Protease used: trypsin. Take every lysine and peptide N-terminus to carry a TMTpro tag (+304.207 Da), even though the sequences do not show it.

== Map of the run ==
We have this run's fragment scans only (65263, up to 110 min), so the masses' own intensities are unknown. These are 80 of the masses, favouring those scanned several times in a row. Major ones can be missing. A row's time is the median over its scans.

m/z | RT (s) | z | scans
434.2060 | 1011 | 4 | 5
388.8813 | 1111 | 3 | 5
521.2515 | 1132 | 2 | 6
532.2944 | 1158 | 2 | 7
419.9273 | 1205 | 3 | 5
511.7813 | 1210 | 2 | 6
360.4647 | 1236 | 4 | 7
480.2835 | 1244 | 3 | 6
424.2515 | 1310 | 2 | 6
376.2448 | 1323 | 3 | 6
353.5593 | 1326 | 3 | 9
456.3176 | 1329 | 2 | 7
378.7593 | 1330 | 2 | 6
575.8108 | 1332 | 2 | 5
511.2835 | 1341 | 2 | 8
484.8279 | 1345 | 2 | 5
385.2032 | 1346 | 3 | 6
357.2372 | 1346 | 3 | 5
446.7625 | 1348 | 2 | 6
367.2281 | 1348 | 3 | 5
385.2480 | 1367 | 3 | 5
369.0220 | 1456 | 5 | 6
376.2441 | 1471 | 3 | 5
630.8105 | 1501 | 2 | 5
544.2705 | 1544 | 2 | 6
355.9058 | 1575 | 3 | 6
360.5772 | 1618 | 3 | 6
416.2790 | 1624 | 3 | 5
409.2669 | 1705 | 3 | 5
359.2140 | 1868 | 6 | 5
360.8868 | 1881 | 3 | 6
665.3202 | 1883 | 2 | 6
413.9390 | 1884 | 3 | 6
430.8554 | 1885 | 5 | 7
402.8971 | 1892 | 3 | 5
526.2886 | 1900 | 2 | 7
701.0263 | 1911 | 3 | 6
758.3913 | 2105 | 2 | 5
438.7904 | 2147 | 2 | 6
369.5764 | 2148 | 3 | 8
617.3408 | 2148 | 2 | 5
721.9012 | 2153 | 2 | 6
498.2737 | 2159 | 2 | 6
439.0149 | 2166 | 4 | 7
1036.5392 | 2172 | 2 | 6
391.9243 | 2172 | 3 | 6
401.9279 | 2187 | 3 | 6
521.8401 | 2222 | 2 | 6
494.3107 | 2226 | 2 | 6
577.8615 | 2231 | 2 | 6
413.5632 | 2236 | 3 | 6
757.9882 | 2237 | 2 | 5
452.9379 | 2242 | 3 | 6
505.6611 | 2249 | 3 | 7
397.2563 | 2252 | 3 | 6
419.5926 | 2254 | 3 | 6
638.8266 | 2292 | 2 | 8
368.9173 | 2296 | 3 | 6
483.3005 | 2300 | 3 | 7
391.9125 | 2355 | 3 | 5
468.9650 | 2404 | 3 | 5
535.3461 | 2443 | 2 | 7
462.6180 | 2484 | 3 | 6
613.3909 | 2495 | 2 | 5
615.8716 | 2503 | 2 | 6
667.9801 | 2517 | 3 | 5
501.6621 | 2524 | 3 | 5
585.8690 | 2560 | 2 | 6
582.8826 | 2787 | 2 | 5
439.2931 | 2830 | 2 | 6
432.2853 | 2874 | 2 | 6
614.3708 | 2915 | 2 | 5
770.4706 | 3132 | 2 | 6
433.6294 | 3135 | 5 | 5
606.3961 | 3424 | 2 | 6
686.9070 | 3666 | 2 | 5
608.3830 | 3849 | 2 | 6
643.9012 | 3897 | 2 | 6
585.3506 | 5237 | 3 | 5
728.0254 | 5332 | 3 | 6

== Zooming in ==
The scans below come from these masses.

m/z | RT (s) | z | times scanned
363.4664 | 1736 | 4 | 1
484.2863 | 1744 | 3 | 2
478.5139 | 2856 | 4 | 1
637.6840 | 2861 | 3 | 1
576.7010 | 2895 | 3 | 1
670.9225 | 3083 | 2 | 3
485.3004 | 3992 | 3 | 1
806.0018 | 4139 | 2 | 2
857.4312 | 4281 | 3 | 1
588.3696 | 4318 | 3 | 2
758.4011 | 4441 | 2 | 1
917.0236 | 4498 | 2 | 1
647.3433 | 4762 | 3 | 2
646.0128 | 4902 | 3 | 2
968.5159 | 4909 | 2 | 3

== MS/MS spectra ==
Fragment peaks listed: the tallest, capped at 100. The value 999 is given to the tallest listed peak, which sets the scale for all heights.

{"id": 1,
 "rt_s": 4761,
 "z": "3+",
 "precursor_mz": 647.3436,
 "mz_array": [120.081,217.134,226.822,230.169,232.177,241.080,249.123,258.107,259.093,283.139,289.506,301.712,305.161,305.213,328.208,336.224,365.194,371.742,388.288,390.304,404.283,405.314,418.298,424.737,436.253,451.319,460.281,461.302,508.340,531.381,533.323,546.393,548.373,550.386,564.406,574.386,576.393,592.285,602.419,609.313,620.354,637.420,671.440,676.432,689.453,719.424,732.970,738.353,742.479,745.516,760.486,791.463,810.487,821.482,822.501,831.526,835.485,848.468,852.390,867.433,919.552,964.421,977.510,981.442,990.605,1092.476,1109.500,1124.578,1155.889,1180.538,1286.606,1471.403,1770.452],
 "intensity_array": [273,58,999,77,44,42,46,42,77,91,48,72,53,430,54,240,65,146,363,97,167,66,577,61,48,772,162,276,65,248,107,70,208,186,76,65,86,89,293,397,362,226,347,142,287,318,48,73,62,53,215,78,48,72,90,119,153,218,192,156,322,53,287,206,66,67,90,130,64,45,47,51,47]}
Peak identities:
b1: 418.298
intact tag: 305.213
y4: 609.313
b4-H2O: 671.440
b3: 602.419
b4: 689.453
immonium F: 120.081
b2: 531.381
b5: 760.486
y7: 981.442
y6: 852.390
b6: 831.526
a1: 390.304
y8: 1109.500
y4-NH3: 592.285
y5: 738.353
y8-NH3: 1092.476
y2: 365.194
b5-H2O: 742.479
y4(2+): 305.161
y7-NH3: 964.421
y9: 1180.538
Ranked matches:
#1 LLASAAQENEPFW(kyn)R, 0.85
#2 other, 0.15

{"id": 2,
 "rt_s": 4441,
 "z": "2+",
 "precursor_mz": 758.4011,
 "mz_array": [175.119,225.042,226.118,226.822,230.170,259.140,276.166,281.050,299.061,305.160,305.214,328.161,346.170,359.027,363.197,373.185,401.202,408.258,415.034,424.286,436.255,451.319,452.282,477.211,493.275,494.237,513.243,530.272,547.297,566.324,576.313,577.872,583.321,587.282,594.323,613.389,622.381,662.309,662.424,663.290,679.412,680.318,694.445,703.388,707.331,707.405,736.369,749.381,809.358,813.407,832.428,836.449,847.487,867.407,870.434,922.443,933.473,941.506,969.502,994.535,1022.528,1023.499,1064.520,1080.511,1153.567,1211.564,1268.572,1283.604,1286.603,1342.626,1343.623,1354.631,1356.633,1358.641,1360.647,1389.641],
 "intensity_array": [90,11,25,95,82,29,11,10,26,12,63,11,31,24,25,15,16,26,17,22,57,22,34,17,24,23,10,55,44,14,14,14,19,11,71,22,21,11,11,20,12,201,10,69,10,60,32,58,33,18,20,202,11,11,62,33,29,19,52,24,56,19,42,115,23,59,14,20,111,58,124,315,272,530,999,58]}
Peak identities:
y1: 175.119
y6: 703.388
intact tag: 305.214
b5: 870.434
y4-NH3: 530.272
b6: 969.502
y4: 547.297
y9: 1064.520
b1: 452.282
y8: 933.473
a1: 424.286
y7: 832.428
b2: 583.321
a6: 941.506
b4: 813.407
y2-NH3: 305.160
Ranked matches:
#1 FMTEGVPQFR, 0.90
Probable co-eluting peptide: MGTIEWMSTR [z=2] - y2 276.166, y3 363.197, b2 493.275, y4 494.237, b3 594.323, y5 680.318, b4 707.405, y6 809.358, b5 836.449, y7 922.443, b6 1022.528, y9 1080.511, b7 1153.567

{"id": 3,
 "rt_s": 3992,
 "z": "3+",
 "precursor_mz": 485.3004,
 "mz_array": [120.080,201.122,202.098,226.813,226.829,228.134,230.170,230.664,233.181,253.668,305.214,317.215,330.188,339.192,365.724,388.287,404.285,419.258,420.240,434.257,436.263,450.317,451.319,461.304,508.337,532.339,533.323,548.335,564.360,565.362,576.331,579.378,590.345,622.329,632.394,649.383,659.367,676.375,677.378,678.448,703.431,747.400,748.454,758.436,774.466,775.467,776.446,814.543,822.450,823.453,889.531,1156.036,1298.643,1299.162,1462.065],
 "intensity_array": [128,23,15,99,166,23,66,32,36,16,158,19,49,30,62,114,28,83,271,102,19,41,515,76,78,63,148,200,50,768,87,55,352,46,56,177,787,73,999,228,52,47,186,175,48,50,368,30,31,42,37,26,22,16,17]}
Peak identities:
b4: 677.378
b4-H2O: 659.367
y2: 565.362
y1: 451.319
b5: 776.446
b3: 590.345
b1: 420.240
y3: 678.448
y2-NH3: 548.335
a5: 748.454
a4: 649.383
b5-H2O: 758.436
intact tag: 305.214
b2: 533.323
b6: 889.531
internal LN: 228.134
Ranked matches:
#1 DLGSVLNK, 0.99
Probable co-eluting peptide: VLDAAVAGK [z=3] - y2 508.337, y3 579.378, b3 632.394, b4 703.431, b5 774.466

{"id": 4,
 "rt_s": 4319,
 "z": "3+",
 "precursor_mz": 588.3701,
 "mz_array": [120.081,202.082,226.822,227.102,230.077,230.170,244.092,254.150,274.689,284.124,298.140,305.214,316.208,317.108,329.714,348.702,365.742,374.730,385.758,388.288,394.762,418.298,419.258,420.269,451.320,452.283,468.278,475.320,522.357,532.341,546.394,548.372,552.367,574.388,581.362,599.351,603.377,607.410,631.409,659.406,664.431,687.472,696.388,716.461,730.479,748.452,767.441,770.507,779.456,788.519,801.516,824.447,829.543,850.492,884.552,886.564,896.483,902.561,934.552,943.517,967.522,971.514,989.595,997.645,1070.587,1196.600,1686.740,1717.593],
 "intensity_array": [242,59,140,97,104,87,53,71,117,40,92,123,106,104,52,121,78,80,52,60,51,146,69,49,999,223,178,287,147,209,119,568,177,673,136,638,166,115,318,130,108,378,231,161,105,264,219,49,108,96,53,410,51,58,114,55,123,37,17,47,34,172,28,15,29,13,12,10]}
Peak identities:
y1: 451.320
b3: 631.409
y4: 748.452
b2: 532.341
y2: 522.357
intact tag: 305.214
b6-H2O: 884.552
b4: 730.479
internal PEA: 298.140
y4(2+): 374.730
b1: 419.258
b5: 801.516
b6: 902.561
b7-H2O: 997.645
Ranked matches:
#1 NIVVATLPEAK, 0.99

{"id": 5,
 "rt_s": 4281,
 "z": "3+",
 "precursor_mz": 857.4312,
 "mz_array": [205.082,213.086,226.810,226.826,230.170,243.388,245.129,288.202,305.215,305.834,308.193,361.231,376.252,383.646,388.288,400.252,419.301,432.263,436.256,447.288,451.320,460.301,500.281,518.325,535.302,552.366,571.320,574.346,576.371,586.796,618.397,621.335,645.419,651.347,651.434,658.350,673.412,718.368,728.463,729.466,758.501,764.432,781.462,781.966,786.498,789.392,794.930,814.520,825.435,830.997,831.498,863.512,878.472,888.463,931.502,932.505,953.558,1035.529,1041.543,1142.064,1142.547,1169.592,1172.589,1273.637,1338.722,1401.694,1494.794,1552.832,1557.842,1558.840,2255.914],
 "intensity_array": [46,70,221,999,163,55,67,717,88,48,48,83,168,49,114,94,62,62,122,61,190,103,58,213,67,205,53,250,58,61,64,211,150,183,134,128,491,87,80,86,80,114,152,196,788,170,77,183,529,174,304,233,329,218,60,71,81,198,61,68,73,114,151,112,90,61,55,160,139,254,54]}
Peak identities:
y2: 288.202
b5: 878.472
y8: 888.463
y9: 1035.529
b3: 651.347
y7: 789.392
y10: 1172.589
y6: 658.350
b1: 436.256
b7: 1169.592
b4: 764.432
y11: 1273.637
intact tag: 305.215
y12: 1401.694
y10(2+): 586.796
b6: 1041.543
y4: 500.281
y5: 571.320
Ranked matches:
#1 MTNLNYQQTHFVMSAPDIR, 0.99

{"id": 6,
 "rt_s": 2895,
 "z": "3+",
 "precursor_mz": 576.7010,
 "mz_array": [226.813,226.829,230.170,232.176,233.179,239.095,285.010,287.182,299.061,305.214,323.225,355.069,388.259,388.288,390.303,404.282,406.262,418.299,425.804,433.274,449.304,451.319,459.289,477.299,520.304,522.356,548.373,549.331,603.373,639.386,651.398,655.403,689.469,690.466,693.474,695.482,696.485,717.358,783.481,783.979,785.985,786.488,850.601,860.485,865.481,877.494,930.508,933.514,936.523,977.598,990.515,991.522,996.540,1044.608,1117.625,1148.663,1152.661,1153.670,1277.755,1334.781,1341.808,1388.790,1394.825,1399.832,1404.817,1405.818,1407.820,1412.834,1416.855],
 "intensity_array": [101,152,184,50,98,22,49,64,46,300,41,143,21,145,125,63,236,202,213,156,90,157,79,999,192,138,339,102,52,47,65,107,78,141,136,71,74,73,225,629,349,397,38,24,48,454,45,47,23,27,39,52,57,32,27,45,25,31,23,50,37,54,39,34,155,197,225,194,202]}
Peak identities:
y5: 877.494
intact tag: 305.214
b2(2+): 425.804
b1: 418.299
y1: 451.319
y2: 522.356
a1: 390.303
y6(2+): 655.403
y3: 651.398
b5(2+): 603.373
b2: 850.601
Ranked matches:
#1 LKPEEAK as its M+1 isotope, 0.95

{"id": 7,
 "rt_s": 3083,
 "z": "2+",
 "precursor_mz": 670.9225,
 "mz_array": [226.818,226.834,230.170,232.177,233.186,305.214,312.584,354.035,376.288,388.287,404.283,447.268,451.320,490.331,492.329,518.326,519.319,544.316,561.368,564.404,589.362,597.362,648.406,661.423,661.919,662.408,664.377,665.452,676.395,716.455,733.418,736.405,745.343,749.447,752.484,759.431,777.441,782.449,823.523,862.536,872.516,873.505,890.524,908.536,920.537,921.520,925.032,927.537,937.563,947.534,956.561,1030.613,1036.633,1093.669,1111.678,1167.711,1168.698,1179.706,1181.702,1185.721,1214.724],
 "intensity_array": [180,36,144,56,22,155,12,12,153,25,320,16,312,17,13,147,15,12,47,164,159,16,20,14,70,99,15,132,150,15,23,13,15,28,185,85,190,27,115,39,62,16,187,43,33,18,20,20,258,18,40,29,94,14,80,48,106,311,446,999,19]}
Peak identities:
b1: 404.283
y1: 451.320
y6: 937.563
b5: 777.441
b6: 890.524
y4: 752.484
y2: 564.404
b3: 589.362
intact tag: 305.214
a1: 376.288
b4: 676.395
b2: 518.326
y3: 665.452
y5: 823.523
precursor-NH3(2+): 662.408
b5-H2O: 759.431
precursor-H2O(2+): 661.919
b6-H2O: 872.516
a3: 561.368
a6: 862.536
y6-NH3: 920.537
a5: 749.447
a2: 490.331
b6-NH3: 873.505
Ranked matches:
#1 VNASTLK, 0.99

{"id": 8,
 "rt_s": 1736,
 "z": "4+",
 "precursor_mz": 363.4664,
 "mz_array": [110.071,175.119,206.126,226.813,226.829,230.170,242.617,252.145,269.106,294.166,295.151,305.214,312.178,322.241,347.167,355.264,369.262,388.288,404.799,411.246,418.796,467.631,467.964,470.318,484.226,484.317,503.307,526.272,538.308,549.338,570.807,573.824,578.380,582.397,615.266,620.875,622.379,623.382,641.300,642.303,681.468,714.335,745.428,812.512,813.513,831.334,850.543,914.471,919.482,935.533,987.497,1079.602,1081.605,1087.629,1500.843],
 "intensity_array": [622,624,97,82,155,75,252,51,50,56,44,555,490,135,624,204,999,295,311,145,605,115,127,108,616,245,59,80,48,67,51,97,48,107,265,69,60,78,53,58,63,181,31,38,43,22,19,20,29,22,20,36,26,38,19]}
Peak identities:
b1(2+): 369.262
y1: 175.119
y3: 347.167
immonium H: 110.071
y4: 484.226
b2(2+): 418.796
intact tag: 305.214
y5: 615.266
y4(2+): 242.617
b3(2+): 484.317
y6: 714.335
internal MH: 269.106
Ranked matches:
#1 KVMHGDR, 0.99

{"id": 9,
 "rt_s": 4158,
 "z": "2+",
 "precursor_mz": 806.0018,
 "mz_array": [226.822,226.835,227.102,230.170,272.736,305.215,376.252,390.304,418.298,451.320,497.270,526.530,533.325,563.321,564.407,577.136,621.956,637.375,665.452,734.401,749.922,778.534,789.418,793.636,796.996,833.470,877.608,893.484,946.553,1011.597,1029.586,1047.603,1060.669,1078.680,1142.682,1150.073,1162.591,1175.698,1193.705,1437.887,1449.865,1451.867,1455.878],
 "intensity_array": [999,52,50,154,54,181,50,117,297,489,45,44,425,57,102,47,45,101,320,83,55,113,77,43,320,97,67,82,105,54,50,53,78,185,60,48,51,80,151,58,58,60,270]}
Peak identities: nothing assigned
Ranked matches: no peptide assigned

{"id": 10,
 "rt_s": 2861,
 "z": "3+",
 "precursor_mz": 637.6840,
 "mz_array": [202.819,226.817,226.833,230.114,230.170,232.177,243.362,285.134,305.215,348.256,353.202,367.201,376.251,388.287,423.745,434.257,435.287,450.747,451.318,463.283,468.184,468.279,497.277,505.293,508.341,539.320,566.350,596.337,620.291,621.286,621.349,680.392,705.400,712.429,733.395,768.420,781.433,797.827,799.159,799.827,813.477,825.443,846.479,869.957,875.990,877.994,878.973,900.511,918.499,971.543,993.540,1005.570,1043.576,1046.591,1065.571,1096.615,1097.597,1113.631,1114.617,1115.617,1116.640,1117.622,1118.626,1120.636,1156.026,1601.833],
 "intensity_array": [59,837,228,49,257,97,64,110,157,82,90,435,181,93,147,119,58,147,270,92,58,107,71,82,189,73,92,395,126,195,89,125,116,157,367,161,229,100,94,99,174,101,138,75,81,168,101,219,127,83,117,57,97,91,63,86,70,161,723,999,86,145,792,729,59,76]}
Peak identities:
b4(2+): 367.201
b3: 596.337
b4: 733.395
y1: 451.318
y4: 781.433
intact tag: 305.215
b5(2+): 423.745
y5-H2O(2+): 450.747
b5: 846.479
y5: 918.499
y3: 680.392
b6: 993.540
a4: 705.400
b1: 468.279
y2: 566.350
b6(2+): 497.277
y6: 1065.571
internal HTND: 468.184
Ranked matches:
#1 YGAHIFHTNDK, 0.99
Probable co-eluting peptide: ASTGFGK [z=2] - b2 463.283, y2 508.341, b4 621.349, y4 712.429, b5 768.420, y5 813.477, b6 825.443, y6 900.511

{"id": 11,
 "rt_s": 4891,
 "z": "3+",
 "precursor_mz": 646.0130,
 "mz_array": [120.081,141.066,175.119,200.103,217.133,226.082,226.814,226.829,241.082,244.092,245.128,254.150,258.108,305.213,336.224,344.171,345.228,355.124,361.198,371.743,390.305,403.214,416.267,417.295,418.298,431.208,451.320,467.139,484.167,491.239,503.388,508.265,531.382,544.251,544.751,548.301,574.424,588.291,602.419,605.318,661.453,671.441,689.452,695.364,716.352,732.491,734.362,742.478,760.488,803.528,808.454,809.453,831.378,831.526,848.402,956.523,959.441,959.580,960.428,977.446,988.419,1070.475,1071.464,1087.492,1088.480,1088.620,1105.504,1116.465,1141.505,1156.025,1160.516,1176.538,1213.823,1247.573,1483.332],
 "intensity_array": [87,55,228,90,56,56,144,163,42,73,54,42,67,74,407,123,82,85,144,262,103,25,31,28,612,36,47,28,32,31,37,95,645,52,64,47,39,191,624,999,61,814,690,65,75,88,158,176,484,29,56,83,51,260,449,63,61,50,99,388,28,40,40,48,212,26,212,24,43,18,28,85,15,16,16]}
Compared with scan 1, this peptide measures about 3.99 Da lighter. Shared peaks include scan 1's b1, b2, b3, b4, b5 and b6. Moved by the same mass: that scan's y2 to 361.198, y4 to 605.318, y5 to 734.362, y6 to 848.402, y7 to 977.446.
Peak identities:
y4: 605.318
b4-H2O: 671.441
b4: 689.452
b2: 531.382
b3: 602.419
b1: 418.298
b5: 760.488
y6: 848.402
y7: 977.446
b6: 831.526
y1: 175.119
y8: 1105.504
y8-NH3: 1088.480
y4-NH3: 588.291
b5-H2O: 742.478
y5: 734.362
y2: 361.198
y2-NH3: 344.171
a1: 390.305
y7-NH3: 960.428
y3: 508.265
internal AQ: 200.103
a5: 732.491
immonium F: 120.081
y9: 1176.538
y5-H2O: 716.352
intact tag: 305.213
internal EN: 244.092
internal QE: 258.108
y8-H2O(2+) iso1: 544.751
a4: 661.453
y7-H2O: 959.441
internal EN-H2O: 226.082
internal PF-CO: 217.133
internal PF: 245.128
y8-H2O(2+): 544.251
y6-NH3: 831.378
b7: 959.580
y8-H2O: 1087.492
a3: 574.424
a2: 503.388
internal PFW: 431.208
y3-NH3: 491.239
a6: 803.528
b8: 1088.620
y10: 1247.573
Ranked matches:
#1 LLASAAQENEPFWR, 0.99

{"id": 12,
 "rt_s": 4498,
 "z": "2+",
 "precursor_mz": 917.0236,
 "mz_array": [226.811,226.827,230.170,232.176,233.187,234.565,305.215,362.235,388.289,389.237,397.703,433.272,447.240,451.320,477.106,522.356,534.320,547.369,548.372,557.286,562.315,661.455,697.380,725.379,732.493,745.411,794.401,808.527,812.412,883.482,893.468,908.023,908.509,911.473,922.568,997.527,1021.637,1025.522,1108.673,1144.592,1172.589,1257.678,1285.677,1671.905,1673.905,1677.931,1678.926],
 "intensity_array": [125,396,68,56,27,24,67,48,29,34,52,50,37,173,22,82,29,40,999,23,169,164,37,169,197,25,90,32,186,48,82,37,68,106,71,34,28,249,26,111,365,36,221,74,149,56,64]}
Peak identities:
y2: 548.372
b8: 1172.589
b7: 1025.522
b9: 1285.677
b5: 812.412
y1: 451.320
b3: 562.315
b4: 725.379
y3: 661.455
a8: 1144.592
b6: 911.473
b5-H2O: 794.401
b6-H2O: 893.468
y5: 922.568
precursor-NH3(2+): 908.509
intact tag: 305.215
b2: 433.272
a6: 883.482
b1: 362.235
a4: 697.380
precursor-H2O(2+): 908.023
a9: 1257.678
a7: 997.527
y4: 808.527
a3: 534.320
y6: 1021.637
y7: 1108.673
Ranked matches:
#1 GAEYSVNFLPK, 0.99

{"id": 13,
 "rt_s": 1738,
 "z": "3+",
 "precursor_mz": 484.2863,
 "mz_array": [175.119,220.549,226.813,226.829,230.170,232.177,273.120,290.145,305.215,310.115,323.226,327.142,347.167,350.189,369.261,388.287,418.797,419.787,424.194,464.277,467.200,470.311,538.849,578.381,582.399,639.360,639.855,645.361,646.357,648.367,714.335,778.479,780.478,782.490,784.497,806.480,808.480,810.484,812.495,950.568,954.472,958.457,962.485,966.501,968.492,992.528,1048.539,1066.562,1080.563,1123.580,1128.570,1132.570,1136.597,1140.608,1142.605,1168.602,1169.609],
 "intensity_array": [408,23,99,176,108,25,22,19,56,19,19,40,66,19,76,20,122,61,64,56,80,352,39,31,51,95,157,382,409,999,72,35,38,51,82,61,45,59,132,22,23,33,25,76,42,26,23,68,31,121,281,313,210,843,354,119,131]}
The same neutral mass as scan 8, in a different charge state and at about the same time. Recurring here: scan 8's b1(2+), b2(2+), y1, y3 and y6.
Peak identities:
y1: 175.119
b2(2+): 418.797
y4-NH3: 467.200
b1(2+): 369.261
y6: 714.335
y3: 347.167
intact tag: 305.215
y2-NH3: 273.120
y2: 290.145
Ranked matches:
#1 KVMHGDR, 0.90

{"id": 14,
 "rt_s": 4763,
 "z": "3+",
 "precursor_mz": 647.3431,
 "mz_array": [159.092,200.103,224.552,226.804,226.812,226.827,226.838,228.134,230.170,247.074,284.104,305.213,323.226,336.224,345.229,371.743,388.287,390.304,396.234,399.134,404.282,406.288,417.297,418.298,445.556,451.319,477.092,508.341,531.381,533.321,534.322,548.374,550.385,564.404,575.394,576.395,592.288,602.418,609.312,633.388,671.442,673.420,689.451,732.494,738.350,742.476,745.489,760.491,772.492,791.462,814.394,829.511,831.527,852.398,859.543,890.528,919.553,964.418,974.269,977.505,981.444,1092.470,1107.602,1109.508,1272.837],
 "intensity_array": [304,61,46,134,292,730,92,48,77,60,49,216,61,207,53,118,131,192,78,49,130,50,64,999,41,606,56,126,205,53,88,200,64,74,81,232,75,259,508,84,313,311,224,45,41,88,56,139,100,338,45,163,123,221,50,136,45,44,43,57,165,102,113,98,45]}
The same precursor as scan 1 and at about the same time. Shared peaks include scan 1's b4, b5, b6, y4, y5, y6, y7 and y8.
Peak identities:
b1: 418.298
y4: 609.312
b4-H2O: 671.442
immonium W: 159.092
b3: 602.418
b4: 689.451
y6: 852.398
intact tag: 305.213
b2: 531.381
a1: 390.304
y7: 981.444
b5: 760.491
b6: 831.527
y8-NH3: 1092.470
y8: 1109.508
b5-H2O: 742.476
y4-NH3: 592.288
internal AQ: 200.103
a5: 732.494
y7-NH3: 964.418
y5: 738.350
Ranked matches:
#1 LLASAAQENEPFW(kyn)R, 0.85
#2 other, 0.15

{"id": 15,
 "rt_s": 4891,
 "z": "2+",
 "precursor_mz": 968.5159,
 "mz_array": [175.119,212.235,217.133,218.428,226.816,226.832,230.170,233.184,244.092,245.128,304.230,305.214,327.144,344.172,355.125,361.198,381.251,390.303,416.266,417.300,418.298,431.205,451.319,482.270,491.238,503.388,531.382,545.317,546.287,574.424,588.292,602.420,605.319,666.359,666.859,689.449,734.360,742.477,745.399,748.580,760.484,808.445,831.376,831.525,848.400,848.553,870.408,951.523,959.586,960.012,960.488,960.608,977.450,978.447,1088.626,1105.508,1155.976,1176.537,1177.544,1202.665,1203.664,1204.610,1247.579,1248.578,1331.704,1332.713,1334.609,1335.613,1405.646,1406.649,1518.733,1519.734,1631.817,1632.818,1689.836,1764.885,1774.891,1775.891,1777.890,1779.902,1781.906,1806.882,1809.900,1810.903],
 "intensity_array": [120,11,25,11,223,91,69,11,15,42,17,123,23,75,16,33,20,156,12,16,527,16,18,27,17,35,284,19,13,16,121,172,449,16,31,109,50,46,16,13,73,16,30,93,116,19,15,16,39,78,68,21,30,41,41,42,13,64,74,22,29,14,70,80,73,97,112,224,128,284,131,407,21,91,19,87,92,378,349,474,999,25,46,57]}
Same neutral mass as scan 11, at another charge and at about the same time. The peaks in common include that scan's y2, y4, y5, y6, y7, y8, y9 and y10.
Peak identities:
b1: 418.298
y4: 605.319
b2: 531.382
b3: 602.420
a1: 390.303
y13: 1518.733
y12: 1405.646
intact tag: 305.214
y4-NH3: 588.292
y1: 175.119
y6: 848.400
y11: 1334.609
b4: 689.449
b10 iso1: 1332.713
b6: 831.525
y10 iso1: 1248.578
y2-NH3: 344.172
y9 iso1: 1177.544
b10: 1331.704
b5: 760.484
y10: 1247.579
y9: 1176.537
y5: 734.360
b5-H2O: 742.477
internal PF: 245.128
y8: 1105.508
b8: 1088.626
b7: 959.586
a2: 503.388
y2: 361.198
y7: 977.450
y6-NH3: 831.376
b9 iso1: 1203.664
internal PF-CO: 217.133
b9: 1202.665
y3-NH3: 491.238
a3: 574.424
internal PFW: 431.205
internal EN: 244.092
Ranked matches:
#1 LLASAAQENEPFWR, 0.99

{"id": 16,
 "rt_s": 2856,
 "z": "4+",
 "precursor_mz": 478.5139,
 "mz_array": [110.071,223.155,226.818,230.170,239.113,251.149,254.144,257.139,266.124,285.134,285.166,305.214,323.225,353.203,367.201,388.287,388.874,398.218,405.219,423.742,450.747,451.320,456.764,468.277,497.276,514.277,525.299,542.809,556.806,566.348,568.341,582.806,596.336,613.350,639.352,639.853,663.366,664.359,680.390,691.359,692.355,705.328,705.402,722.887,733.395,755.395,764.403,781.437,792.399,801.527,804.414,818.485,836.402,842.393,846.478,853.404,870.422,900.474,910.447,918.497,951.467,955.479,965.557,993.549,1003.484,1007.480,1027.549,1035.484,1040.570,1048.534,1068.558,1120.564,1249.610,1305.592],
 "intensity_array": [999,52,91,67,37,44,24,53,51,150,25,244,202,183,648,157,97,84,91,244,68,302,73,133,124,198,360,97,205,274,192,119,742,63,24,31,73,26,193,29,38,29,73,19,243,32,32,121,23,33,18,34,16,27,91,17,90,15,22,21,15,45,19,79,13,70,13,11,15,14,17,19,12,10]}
Same neutral mass as scan 10, in a different charge state and at about the same time. Shared peaks include that scan's b5(2+), b6, b6(2+), y1, y2, y3, y4 and y5.
Peak identities:
immonium H: 110.071
b3: 596.336
b4(2+): 367.201
b2: 525.299
y1: 451.320
y2: 566.348
intact tag: 305.214
b5(2+): 423.742
b4: 733.395
b7-H2O(2+): 556.806
y3: 680.390
a3: 568.341
internal FH: 285.134
b1: 468.277
b6(2+): 497.276
y4: 781.437
b5: 846.478
internal HIF: 398.218
b6: 993.549
y3-NH3: 663.366
a4: 705.402
y5-H2O(2+): 450.747
internal FH-CO: 257.139
internal HI-CO: 223.155
internal GAH: 266.124
internal HI: 251.149
internal HT: 239.113
a5: 818.485
y5: 918.497
a6: 965.557
y6-NH3: 1048.534
Ranked matches:
#1 YGAHIFHTNDK, 0.99

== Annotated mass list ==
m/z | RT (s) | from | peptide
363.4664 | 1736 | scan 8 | KVMHGDR
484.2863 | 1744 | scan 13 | KVMHGDR
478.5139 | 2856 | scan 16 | YGAHIFHTNDK
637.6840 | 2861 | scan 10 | YGAHIFHTNDK
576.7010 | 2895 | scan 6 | LKPEEAK as its M+1 isotope
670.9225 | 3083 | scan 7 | VNASTLK
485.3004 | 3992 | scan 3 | DLGSVLNK
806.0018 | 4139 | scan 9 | no label
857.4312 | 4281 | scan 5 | MTNLNYQQTHFVMSAPDIR
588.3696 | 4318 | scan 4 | NIVVATLPEAK
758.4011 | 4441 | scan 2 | FMTEGVPQFR
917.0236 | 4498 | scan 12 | GAEYSVNFLPK
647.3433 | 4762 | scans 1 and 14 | LLASAAQENEPFW(kyn)R
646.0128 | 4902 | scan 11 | LLASAAQENEPFWR
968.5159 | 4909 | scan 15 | LLASAAQENEPFWR